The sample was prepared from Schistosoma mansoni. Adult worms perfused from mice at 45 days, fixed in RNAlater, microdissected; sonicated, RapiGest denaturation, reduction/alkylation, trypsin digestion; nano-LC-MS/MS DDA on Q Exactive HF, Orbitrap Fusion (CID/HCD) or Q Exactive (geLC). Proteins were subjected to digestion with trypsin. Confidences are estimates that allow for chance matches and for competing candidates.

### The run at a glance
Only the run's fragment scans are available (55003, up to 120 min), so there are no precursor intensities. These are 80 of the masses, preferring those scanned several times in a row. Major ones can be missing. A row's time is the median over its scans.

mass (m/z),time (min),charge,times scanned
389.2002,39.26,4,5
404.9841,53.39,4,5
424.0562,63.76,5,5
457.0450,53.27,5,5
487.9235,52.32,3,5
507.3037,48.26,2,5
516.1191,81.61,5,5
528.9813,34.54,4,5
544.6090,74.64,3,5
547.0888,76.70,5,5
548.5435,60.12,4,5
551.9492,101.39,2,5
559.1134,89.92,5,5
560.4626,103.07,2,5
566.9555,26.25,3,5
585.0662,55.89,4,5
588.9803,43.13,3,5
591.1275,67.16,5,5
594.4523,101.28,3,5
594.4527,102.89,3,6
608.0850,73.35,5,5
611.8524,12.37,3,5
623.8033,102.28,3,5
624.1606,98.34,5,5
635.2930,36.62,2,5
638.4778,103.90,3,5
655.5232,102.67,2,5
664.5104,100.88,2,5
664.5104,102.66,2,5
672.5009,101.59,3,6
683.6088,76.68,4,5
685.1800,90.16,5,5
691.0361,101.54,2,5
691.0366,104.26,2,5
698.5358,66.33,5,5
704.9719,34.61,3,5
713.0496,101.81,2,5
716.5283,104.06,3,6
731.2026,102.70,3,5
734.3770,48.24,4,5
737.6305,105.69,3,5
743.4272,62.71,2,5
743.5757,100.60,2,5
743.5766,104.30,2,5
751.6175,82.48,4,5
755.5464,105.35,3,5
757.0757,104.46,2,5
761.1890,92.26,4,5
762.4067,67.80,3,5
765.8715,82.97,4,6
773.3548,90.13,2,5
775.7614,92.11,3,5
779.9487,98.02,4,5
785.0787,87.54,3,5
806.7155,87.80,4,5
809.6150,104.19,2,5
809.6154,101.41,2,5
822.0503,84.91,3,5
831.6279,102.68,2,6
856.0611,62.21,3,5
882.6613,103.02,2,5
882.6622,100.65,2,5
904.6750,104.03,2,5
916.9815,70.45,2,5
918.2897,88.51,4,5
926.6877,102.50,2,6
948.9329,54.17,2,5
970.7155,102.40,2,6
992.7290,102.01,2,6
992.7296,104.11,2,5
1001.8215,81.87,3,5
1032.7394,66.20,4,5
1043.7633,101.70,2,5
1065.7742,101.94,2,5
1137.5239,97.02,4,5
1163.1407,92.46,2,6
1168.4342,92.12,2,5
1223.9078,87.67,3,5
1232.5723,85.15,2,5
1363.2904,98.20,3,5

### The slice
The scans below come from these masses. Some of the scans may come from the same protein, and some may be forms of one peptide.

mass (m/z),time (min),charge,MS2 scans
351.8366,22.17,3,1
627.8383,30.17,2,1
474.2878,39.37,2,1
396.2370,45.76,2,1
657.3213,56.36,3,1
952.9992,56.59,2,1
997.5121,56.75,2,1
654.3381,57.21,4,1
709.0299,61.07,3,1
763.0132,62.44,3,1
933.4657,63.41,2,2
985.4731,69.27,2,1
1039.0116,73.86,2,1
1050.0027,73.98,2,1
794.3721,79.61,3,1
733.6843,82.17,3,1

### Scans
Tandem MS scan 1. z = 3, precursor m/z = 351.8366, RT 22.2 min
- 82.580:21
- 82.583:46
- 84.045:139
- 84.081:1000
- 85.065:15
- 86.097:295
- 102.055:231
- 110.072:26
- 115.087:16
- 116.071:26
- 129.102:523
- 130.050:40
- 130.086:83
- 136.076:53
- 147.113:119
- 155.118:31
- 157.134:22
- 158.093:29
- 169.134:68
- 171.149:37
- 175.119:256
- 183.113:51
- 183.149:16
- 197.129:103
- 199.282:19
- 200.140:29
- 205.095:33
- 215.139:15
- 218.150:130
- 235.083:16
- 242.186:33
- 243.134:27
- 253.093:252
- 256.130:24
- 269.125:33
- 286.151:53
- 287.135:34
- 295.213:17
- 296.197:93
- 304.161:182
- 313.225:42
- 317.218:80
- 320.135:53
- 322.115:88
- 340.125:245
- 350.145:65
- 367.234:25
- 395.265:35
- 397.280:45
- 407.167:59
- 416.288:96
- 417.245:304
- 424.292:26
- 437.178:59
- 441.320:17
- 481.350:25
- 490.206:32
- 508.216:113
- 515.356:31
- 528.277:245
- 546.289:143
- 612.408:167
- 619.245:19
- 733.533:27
Ranked matches:
1. DHSPAELER [near certain]
Fragment annotation: 84.045 immonium E-H2O, 86.097 immonium L/I, 102.055 immonium E, 110.072 immonium H, 158.093 y1-NH3, 175.119 y1, 235.083 b2-H2O, 253.093 b2, 256.130 SPA internal, 286.151 y2-H2O, 287.135 y2-NH3, 304.161 y2, 322.115 b3-H2O, 340.125 b3, 417.245 y3, 437.178 b4, 490.206 b5-H2O, 508.216 b5, 528.277 y4-H2O, 546.289 y4, 619.245 b6-H2O
Another precursor seems to contribute: KALKPVVVAK (3+), giving 147.113 y1, 200.140 b2, 218.150 y2, 313.225 b3, 317.218 y3, 416.288 y4, 441.320 b4, 515.356 y5, 612.408 y6

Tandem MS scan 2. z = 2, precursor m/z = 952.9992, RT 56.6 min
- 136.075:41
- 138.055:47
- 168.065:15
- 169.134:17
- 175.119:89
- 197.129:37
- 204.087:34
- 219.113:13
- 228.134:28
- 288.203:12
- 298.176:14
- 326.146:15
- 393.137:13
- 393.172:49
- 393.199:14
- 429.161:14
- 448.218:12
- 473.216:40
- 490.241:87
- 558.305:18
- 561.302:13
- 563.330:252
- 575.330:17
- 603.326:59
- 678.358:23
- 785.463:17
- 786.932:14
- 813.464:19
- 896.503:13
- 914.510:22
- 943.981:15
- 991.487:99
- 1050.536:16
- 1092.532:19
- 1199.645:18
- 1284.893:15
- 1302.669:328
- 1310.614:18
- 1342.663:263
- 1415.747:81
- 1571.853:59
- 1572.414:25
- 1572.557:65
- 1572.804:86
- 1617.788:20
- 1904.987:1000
Ranked matches:
1. FADRIPITPSEDFQLR [near certain]
Fragment annotation: 175.119 y1, 219.113 b2, 288.203 y2, 429.161 PSED internal, 473.216 b4-NH3, 490.241 b4, 563.330 y4, 575.330 a5, 603.326 b5, 678.358 y5, 785.463 a7, 813.464 b7, 896.503 b8-H2O, 914.510 b8, 991.487 y8, 1092.532 y9, 1302.669 y11, 1342.663 b12, 1415.747 y12, 1571.853 y13, 1617.788 b14, 1904.987 precursor

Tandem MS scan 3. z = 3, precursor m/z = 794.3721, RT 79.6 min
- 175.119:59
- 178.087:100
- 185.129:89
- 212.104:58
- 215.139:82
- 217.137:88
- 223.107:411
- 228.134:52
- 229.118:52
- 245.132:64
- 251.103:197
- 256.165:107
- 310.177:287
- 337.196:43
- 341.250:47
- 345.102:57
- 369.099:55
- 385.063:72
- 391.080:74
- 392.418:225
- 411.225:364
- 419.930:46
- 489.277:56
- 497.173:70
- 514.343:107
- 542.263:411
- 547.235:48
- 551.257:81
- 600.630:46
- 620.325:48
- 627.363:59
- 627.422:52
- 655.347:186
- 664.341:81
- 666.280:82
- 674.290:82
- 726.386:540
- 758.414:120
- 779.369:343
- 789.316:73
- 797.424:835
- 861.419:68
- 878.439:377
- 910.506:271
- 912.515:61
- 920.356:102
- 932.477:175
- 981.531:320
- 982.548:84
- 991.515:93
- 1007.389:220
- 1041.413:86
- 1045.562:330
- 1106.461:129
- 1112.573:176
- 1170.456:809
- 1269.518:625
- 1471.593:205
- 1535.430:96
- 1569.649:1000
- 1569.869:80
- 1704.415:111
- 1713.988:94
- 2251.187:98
Ranked matches:
1. YSMDVC(cam)REEVMALAALMTYK [near certain]
Fragment annotation: 185.129 AL internal, 217.137 LM-CO internal, 223.107 a2, 229.118 EV internal, 245.132 LM internal, 251.103 b2, 256.165 ALA internal, 310.177 y2, 411.225 y3, 497.173 b4, 542.263 y4, 655.347 y5, 726.386 y6, 797.424 y7, 910.506 y8, 1041.413 b8, 1112.573 y10, 1170.456 b9, 1269.518 b10, 1471.593 b12

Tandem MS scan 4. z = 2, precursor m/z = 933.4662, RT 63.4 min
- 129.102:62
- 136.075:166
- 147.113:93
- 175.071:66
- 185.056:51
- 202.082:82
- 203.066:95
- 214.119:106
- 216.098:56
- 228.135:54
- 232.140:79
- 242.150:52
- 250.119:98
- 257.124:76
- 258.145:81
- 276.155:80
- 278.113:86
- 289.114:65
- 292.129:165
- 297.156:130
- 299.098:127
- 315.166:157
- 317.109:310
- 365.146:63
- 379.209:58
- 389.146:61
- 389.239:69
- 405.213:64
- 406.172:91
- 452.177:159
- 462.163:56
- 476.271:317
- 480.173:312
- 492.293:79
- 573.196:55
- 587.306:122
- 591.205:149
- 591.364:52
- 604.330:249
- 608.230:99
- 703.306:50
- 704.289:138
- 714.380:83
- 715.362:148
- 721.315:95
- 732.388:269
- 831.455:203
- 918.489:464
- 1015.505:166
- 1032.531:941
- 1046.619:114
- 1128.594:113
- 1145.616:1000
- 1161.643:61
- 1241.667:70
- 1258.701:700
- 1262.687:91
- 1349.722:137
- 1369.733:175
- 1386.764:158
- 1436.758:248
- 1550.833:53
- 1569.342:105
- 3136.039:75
Ranked matches:
1. DSNYQLLNSVQQSLEK [near certain]
Fragment annotation: 129.102 y1-H2O, 136.075 immonium Y, 147.113 y1, 175.071 a2, 185.056 b2-H2O, 202.082 SN internal, 203.066 b2, 216.098 QS internal, 228.135 LN internal, 242.150 QL internal, 250.119 NY-CO internal, 257.124 QQ internal, 258.145 y2-H2O, 276.155 y2, 278.113 NY internal, 289.114 a3, 292.129 YQ internal, 297.156 LNS-H2O internal, 299.098 b3-H2O, 315.166 LNS internal, 317.109 b3, 365.146 SNY internal, 389.239 y3, 405.213 YQL internal, 406.172 NYQ internal, 452.177 a4, 462.163 b4-H2O, 476.271 y4, 480.173 b4, 587.306 y5-NH3, 591.205 b5-NH3, 604.330 y5, 608.230 b5, 703.306 b6-H2O, 704.289 b6-NH3, 714.380 y6-H2O, 715.362 y6-NH3, 721.315 b6, 732.388 y6, 831.455 y7, 918.489 y8, 1015.505 y9-NH3, 1032.531 y9, 1128.594 y10-NH3, 1145.616 y10, 1241.667 y11-NH3, 1258.701 y11, 1369.733 y12-NH3, 1386.764 y12

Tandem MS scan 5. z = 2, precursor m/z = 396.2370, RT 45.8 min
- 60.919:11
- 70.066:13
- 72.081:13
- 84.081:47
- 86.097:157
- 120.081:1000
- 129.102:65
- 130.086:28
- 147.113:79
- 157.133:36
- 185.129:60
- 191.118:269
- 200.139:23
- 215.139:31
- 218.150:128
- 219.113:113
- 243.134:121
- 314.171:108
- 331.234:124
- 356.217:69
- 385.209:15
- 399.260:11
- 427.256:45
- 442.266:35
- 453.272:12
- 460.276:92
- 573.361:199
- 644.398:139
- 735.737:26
Ranked matches:
1. FALELAK [near certain]
Fragment annotation: 84.081 immonium K-NH3, 86.097 immonium L/I, 120.081 immonium F, 129.102 y1-H2O, 130.086 y1-NH3, 147.113 y1, 157.133 AL-CO internal, 185.129 AL internal, 191.118 a2, 200.139 y2-H2O, 215.139 LE-CO internal, 218.150 y2, 219.113 b2, 243.134 LE internal, 314.171 ALE internal, 331.234 y3, 356.217 LEL internal, 427.256 ALEL internal, 442.266 y4-H2O, 460.276 y4, 573.361 y5, 644.398 y6

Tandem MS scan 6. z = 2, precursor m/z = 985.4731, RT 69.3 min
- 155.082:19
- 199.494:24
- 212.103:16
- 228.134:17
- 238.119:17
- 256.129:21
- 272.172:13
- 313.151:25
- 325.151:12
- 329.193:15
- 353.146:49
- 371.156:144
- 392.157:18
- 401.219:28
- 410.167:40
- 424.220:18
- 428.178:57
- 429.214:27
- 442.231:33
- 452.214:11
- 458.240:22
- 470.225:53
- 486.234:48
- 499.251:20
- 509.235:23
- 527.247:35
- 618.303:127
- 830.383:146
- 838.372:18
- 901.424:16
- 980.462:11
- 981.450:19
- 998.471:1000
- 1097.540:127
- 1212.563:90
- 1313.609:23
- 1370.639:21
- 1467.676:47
Ranked matches:
1. QGFLGPGTDVPAPDMGTGPR [near certain]
Fragment annotation: 155.082 GP internal, 212.103 GPG internal, 238.119 PGT-H2O internal, 256.129 PGT internal, 272.172 y2, 313.151 GPGT internal, 329.193 y3, 371.156 PGTD internal, 429.214 b4-NH3, 470.225 PGTDV internal, 486.234 b5-NH3, 618.303 y6, 830.383 y8, 901.424 y9, 980.462 y10-H2O, 981.450 y10-NH3, 998.471 y10, 1097.540 y11, 1212.563 y12, 1313.609 y13, 1370.639 y14, 1467.676 y15

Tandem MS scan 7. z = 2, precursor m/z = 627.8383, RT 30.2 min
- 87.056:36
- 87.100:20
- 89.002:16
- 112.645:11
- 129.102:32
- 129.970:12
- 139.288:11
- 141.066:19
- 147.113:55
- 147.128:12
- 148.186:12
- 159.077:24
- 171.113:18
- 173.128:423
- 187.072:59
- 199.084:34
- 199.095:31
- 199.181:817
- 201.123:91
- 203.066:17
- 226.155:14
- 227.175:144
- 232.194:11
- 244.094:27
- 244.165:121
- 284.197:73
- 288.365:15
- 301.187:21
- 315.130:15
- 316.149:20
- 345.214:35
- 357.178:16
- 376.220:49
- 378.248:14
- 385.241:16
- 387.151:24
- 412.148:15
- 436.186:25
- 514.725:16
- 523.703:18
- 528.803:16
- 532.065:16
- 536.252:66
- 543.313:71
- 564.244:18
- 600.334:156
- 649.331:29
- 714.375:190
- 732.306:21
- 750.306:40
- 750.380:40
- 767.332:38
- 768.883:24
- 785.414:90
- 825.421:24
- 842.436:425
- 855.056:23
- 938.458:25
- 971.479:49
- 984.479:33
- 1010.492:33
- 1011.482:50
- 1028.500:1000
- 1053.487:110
Ranked matches:
1. LIGEGANGPTTPK [near certain]
Fragment annotation: 87.056 immonium N, 129.102 y1-H2O, 147.113 y1, 159.077 GE-CO internal, 171.113 IG internal, 187.072 GE internal, 199.181 a2, 226.155 y2-H2O, 227.175 b2, 244.094 GEG internal, 244.165 y2, 284.197 b3, 315.130 GEGA internal, 345.214 y3, 357.178 IGEG internal, 543.313 y5, 600.334 y6, 714.375 y7, 785.414 y8, 842.436 y9, 971.479 y10, 1010.492 y11-H2O, 1011.482 y11-NH3, 1028.500 y11
Another precursor seems to contribute: SLDSTTLC(cam)TQK (2+), giving 201.123 b2, 316.149 b3, 376.220 y3, 536.252 y4, 649.331 y5, 750.380 y6, 938.458 y8, 1053.487 y9

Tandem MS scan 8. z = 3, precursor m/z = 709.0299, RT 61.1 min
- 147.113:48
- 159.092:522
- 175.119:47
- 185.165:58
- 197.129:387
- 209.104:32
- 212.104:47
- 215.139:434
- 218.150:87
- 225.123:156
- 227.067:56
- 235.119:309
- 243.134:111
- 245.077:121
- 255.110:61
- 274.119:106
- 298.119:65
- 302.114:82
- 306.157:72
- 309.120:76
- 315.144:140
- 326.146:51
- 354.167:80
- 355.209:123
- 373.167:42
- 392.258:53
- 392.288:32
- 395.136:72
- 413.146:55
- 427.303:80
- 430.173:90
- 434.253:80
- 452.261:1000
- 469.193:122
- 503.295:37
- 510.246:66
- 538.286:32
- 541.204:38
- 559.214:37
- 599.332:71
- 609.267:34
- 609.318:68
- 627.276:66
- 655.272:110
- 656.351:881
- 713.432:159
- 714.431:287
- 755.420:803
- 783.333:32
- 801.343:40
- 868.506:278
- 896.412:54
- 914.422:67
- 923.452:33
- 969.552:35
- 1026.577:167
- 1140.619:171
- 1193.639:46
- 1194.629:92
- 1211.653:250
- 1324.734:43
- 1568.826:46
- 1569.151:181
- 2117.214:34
Ranked matches:
1. ELEDWQIANGTIVGFPHAK [near certain]
Fragment annotation: 147.113 y1, 159.092 immonium W, 209.104 HA internal, 215.139 a2, 218.150 y2, 225.123 b2-H2O, 227.067 ED-H2O internal, 235.119 PH internal, 243.134 b2, 245.077 ED internal, 274.119 DW-CO internal, 302.114 DW internal, 306.157 PHA internal, 315.144 WQ internal, 354.167 b3-H2O, 355.209 y3, 430.173 DWQ internal, 434.253 y4-H2O, 452.261 y4, 469.193 b4-H2O, 559.214 EDWQ internal, 599.332 y5, 655.272 b5-H2O, 656.351 y6, 755.420 y7, 783.333 b6-H2O, 801.343 b6, 868.506 y8, 896.412 b7-H2O, 914.422 b7, 969.552 y9, 1026.577 y10, 1140.619 y11, 1193.639 y12-H2O, 1194.629 y12-NH3, 1211.653 y12, 1324.734 y13

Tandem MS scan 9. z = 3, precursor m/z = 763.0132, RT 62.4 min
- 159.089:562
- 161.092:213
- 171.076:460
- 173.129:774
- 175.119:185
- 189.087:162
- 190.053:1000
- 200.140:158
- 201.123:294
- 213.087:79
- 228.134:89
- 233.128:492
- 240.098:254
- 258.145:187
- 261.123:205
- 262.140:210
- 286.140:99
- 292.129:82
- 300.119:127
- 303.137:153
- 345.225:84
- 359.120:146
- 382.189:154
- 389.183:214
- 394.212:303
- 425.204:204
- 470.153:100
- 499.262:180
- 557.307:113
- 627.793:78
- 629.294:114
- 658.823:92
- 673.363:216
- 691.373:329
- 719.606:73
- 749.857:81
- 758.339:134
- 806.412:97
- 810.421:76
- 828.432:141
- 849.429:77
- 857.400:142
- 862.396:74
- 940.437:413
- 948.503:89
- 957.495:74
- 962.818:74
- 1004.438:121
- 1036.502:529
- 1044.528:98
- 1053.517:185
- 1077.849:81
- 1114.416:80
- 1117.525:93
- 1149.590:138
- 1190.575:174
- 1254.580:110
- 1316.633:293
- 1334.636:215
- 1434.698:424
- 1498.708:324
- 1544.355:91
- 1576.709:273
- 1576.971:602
Ranked matches:
1. STEQDDIPFHLM(ox)VEGFYDK [near certain]
Fragment annotation: 161.092 a2, 171.076 b2-H2O, 189.087 b2, 262.140 y2, 300.119 b3-H2O, 425.204 y3, 627.793 y10++, 629.294 y5, 749.857 y12++, 758.339 y6, 857.400 y7, 940.437 y8-CH4SO, 1004.438 y8, 1117.525 y9, 1254.580 y10, 1434.698 y12-CH4SO, 1498.708 y12

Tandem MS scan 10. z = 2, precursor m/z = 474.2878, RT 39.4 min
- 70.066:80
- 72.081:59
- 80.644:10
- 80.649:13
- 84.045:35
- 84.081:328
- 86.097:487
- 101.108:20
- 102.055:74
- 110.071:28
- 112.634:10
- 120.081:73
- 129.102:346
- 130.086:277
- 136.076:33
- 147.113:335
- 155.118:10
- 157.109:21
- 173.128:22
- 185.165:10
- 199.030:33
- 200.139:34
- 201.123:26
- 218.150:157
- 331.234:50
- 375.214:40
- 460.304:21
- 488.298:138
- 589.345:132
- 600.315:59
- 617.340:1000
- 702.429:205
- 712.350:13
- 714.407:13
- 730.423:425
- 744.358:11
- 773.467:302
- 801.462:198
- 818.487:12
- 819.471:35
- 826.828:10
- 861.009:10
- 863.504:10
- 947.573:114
Against scan 5, this peptide measures about 156.10 Da heavier. The peaks in common include that scan's y1, y2 and y3. Moved by the same mass: scan 5's b2 to 375.214 (b3 here).
Ranked matches:
1. RFALELAK [near certain]
Fragment annotation: 84.045 immonium E-H2O, 84.081 immonium K-NH3, 86.097 immonium L/I, 101.108 immonium K, 102.055 immonium E, 120.081 immonium F, 129.102 y1-H2O, 130.086 y1-NH3, 147.113 y1, 200.139 y2-H2O, 201.123 y2-NH3, 218.150 y2, 331.234 y3, 375.214 b3, 460.304 a4, 488.298 b4, 589.345 a5, 600.315 b5-NH3, 617.340 b5, 702.429 a6, 730.423 b6, 773.467 a7, 801.462 b7, 947.573 precursor

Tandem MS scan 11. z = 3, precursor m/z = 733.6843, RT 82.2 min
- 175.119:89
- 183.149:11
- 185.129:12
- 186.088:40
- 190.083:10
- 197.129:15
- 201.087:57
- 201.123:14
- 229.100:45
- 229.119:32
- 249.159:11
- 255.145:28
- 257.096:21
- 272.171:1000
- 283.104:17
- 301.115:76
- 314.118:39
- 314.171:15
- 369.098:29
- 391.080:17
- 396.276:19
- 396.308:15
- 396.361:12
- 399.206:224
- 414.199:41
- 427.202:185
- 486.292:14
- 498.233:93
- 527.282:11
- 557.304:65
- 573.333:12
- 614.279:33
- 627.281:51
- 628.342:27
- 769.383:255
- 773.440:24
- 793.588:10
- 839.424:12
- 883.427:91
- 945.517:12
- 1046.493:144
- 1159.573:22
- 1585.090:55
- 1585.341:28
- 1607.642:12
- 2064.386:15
Ranked matches:
1. C(pyrocam)IGIAEIDGQIYNPDGIDPR [likely]
Fragment annotation: 175.119 y1, 185.129 IA internal, 186.088 GQ internal, 201.087 AE internal, 201.123 ID-CO internal, 229.100 a2, 229.119 ID internal, 255.145 y2-NH3, 257.096 b2, 272.171 y2, 301.115 DGQ internal, 314.118 b3, 314.171 IAE internal, 399.206 a4, 414.199 IDGQ internal, 427.202 b4, 498.233 b5, 557.304 y5, 627.281 b6, 769.383 y7, 883.427 y8, 1046.493 y9, 1159.573 y10

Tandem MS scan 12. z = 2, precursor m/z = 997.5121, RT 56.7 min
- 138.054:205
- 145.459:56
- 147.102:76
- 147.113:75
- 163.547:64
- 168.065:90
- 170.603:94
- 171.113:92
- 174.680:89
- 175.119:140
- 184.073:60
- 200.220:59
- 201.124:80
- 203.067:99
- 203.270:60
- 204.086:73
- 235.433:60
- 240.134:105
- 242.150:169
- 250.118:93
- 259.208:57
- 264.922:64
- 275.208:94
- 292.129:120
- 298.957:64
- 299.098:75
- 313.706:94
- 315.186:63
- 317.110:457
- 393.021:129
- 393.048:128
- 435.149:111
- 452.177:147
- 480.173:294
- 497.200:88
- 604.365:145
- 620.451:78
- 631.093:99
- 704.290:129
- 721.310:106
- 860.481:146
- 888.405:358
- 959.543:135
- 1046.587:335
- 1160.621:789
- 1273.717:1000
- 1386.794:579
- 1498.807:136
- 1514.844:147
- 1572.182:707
Against scan 4, the neutral mass is about 128.09 Da heavier. Shared peaks include that scan's b2, b3, b4, b6 and y1. Shifted by that mass: that scan's y4 to 604.365 (y5 here), y6 to 860.481 (y7 here), y7 to 959.543 (y8 here), y8 to 1046.587 (y9 here), y9 to 1160.621 (y10 here).
Ranked matches:
1. DSNYQLLNSVQQSLEKK [near certain]
Fragment annotation: 147.113 y1, 201.124 SL internal, 203.067 b2, 242.150 QL internal, 275.208 y2, 292.129 YQ internal, 299.098 b3-H2O, 317.110 b3, 452.177 a4, 480.173 b4, 604.365 y5, 704.290 b6-NH3, 721.310 b6, 860.481 y7, 959.543 y8, 1046.587 y9, 1160.621 y10, 1273.717 y11, 1386.794 y12, 1514.844 y13

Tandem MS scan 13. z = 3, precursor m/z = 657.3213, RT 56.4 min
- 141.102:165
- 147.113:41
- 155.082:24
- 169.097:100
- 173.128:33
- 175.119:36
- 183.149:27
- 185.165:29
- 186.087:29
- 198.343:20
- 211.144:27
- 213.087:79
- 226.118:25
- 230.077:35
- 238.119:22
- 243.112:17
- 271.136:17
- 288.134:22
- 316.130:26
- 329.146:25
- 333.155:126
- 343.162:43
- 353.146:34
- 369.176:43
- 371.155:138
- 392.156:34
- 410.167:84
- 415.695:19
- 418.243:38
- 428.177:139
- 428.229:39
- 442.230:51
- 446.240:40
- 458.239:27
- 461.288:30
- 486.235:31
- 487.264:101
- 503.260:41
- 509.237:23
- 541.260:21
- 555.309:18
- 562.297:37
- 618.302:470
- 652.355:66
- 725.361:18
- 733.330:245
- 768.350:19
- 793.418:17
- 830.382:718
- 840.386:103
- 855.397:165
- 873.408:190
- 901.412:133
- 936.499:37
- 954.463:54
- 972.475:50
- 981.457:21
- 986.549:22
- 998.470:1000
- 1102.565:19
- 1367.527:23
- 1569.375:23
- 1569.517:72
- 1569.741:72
The same neutral mass as scan 6, in a different charge state, but 13 min earlier. Recurring here: scan 6's y6, y8, y9 and y10.
Ranked matches:
1. QGFLGPGTDVPAPDMGTGPR [near certain]
Fragment annotation: 141.102 PA-CO internal, 155.082 GP internal, 169.097 PA internal, 175.119 y1, 186.087 b2, 213.087 PD internal, 316.130 b3-NH3, 333.155 b3, 371.155 PGTD internal, 415.695 y8++, 418.243 a4, 428.229 b4-H2O, 446.240 b4, 486.235 b5-NH3, 487.264 y5, 503.260 b5, 618.302 y6, 733.330 y7, 830.382 y8, 855.397 b9-H2O, 873.408 b9, 901.412 y9, 954.463 b10-H2O, 972.475 b10, 998.470 y10

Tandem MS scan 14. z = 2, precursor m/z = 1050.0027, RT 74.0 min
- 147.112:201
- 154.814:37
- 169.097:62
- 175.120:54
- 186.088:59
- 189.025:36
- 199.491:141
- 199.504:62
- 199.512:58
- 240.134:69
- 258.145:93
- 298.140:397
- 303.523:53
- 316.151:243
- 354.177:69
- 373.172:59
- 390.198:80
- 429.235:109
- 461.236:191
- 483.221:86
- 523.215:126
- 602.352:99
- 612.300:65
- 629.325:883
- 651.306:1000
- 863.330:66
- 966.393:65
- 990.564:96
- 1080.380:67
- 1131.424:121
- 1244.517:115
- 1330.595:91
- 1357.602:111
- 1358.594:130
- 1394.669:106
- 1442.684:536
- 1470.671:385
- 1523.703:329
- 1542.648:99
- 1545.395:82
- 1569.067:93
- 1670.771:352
Ranked matches:
1. DSLLFEEC(cam)DILIPAANEK + a sodium ion in place of a proton (+21.982 Da) (site open) [very likely]
Fragment annotation: 147.112 y1, 169.097 PA internal, 186.088 AN internal, 240.134 PAA internal, 258.145 y2-H2O, 298.140 b3-H2O, 316.151 b3, 354.177 PAAN internal, 373.172 y3-NH3, 390.198 y3, 429.235 b4, 461.236 y4, 483.221 PAANE internal, 612.300 y6-NH3, 629.325 y6, 1131.424 b9, 1244.517 b10, 1357.602 b11, 1358.594 b11 iso1, 1394.669 y12, 1442.684 a12, 1470.671 b12, 1523.703 y13, 1670.771 y14

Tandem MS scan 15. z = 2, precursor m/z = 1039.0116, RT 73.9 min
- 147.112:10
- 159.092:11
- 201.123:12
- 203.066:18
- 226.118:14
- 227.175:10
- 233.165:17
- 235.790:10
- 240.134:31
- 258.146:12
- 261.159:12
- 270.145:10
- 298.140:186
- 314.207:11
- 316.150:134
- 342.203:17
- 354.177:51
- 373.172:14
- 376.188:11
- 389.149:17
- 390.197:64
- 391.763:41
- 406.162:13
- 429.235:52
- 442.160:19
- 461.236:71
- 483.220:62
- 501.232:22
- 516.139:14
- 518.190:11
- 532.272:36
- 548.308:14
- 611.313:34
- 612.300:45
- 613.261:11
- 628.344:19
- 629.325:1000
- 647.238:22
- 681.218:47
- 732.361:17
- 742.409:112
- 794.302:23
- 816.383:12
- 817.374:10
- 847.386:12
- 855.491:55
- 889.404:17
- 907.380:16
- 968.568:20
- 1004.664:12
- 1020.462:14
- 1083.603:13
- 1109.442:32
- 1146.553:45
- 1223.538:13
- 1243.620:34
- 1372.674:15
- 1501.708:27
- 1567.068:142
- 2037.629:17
Relative to scan 14, this peptide measures about 21.98 Da lighter. Shared peaks include scan 14's b3, b4, y1, y3, y4 and y6. Shifted by that mass: that scan's b9 to 1109.442, y12 to 1372.674, y13 to 1501.708.
Ranked matches:
1. DSLLFEEC(cam)DILIPAANEK [near certain]
Fragment annotation: 147.112 y1, 201.123 SL internal, 203.066 b2, 227.175 LL internal, 233.165 LF-CO internal, 240.134 PAA internal, 258.146 y2-H2O, 261.159 LF internal, 298.140 b3-H2O, 314.207 SLL internal, 316.150 b3, 342.203 DIL internal, 354.177 PAAN internal, 373.172 y3-NH3, 389.149 C(cam)DI internal, 390.197 y3, 406.162 FEE internal, 429.235 b4, 461.236 y4, 483.220 PAANE internal, 518.190 EC(cam)DI internal, 532.272 y5, 611.313 y6-H2O, 612.300 y6-NH3, 629.325 y6, 742.409 y7, 816.383 b7-H2O, 855.491 y8, 968.568 y9, 1083.603 y10, 1109.442 b9, 1243.620 y11, 1372.674 y12, 1501.708 y13

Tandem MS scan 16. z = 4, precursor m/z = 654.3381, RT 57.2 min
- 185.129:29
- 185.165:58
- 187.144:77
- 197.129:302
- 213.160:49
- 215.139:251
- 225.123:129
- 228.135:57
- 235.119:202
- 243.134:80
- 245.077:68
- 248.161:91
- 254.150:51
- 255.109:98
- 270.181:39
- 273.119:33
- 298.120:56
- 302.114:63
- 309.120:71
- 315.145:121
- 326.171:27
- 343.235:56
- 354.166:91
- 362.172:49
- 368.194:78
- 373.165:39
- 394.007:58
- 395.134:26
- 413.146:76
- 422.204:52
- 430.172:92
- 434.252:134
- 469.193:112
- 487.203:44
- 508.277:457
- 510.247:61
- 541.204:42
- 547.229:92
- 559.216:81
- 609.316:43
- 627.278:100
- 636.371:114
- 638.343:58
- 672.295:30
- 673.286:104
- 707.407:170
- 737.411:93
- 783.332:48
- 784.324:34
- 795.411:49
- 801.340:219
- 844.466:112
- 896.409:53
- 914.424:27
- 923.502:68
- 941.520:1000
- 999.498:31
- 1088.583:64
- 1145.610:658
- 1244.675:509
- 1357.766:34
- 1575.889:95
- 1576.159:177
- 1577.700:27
Relative to scan 8, the neutral mass is about 489.26 Da heavier. The peaks in common include scan 8's b2, b6 and b7. Shifted by that mass: scan 8's y1 to 636.371 (y5 here), y2 to 707.407 (y6 here), y3 to 844.466 (y7 here), y4 to 941.520 (y8 here), y5 to 1088.583 (y9 here).
Ranked matches:
1. ELEDWQIANGTIVGFPHAKPYTK [near certain]
Fragment annotation: 185.129 IA internal, 185.165 IV-CO internal, 213.160 IV internal, 215.139 a2, 225.123 b2-H2O, 235.119 PH internal, 243.134 b2, 245.077 ED internal, 248.161 y2, 255.109 NGT-H2O internal, 270.181 IVG internal, 273.119 NGT internal, 302.114 DW internal, 315.145 WQ internal, 354.166 b3-H2O, 362.172 PYT internal, 430.172 DWQ internal, 434.252 PHAK internal, 469.193 b4-H2O, 487.203 b4, 508.277 y4, 559.216 EDWQ internal, 636.371 y5, 673.286 b5, 707.407 y6, 783.332 b6-H2O, 801.340 b6, 844.466 y7, 896.409 b7-H2O, 914.424 b7, 923.502 y8-H2O, 941.520 y8, 1088.583 y9, 1145.610 y10, 1244.675 y11, 1357.766 y12

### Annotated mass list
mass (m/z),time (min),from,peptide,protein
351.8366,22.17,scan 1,DHSPAELER,Glutamate dehydrogenase (G4LYZ1)
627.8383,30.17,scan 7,LIGEGANGPTTPK,Glutamate dehydrogenase (G4LYZ1)
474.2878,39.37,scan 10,RFALELAK,Glutamate dehydrogenase (G4LYZ1)
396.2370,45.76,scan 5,FALELAK,Glutamate dehydrogenase (G4LYZ1)
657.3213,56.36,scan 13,QGFLGPGTDVPAPDMGTGPR,Glutamate dehydrogenase (G4LYZ1)
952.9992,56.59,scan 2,FADRIPITPSEDFQLR,Glutamate dehydrogenase (G4LYZ1)
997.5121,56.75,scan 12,DSNYQLLNSVQQSLEKK,Glutamate dehydrogenase (G4LYZ1)
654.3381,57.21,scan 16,ELEDWQIANGTIVGFPHAKPYTK,Glutamate dehydrogenase (G4LYZ1)
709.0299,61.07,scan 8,ELEDWQIANGTIVGFPHAK,Glutamate dehydrogenase (G4LYZ1)
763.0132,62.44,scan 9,STEQDDIPFHLM(ox)VEGFYDK,Glutamate dehydrogenase (G4LYZ1)
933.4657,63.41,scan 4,DSNYQLLNSVQQSLEK,Glutamate dehydrogenase (G4LYZ1)
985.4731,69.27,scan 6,QGFLGPGTDVPAPDMGTGPR,Glutamate dehydrogenase (G4LYZ1)
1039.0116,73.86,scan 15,DSLLFEEC(cam)DILIPAANEK,Glutamate dehydrogenase (G4LYZ1)
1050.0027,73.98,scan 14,DSLLFEEC(cam)DILIPAANEK with a sodium ion in place of a proton (+21.982 Da) (unlocalised),Glutamate dehydrogenase (G4LYZ1)
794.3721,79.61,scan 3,YSMDVC(cam)REEVMALAALMTYK,Glutamate dehydrogenase (G4LYZ1)
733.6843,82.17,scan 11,C(pyrocam)IGIAEIDGQIYNPDGIDPR (uncertain),"Glutamate dehydrogenase (G4LYZ1), if the peptide is right"

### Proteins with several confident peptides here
- Scans 1, 2, 3, 4, 5, 6, 7, 8, 9, 10, 12, 13, 14, 15 and 16: 13 peptides of Glutamate dehydrogenase (G4LYZ1). These scans cover residues 33-51, 127-146, 167-175, 179-206, 322-362, 376-388 and 437-469 of its 473 residues. Scan 11 may belong here too.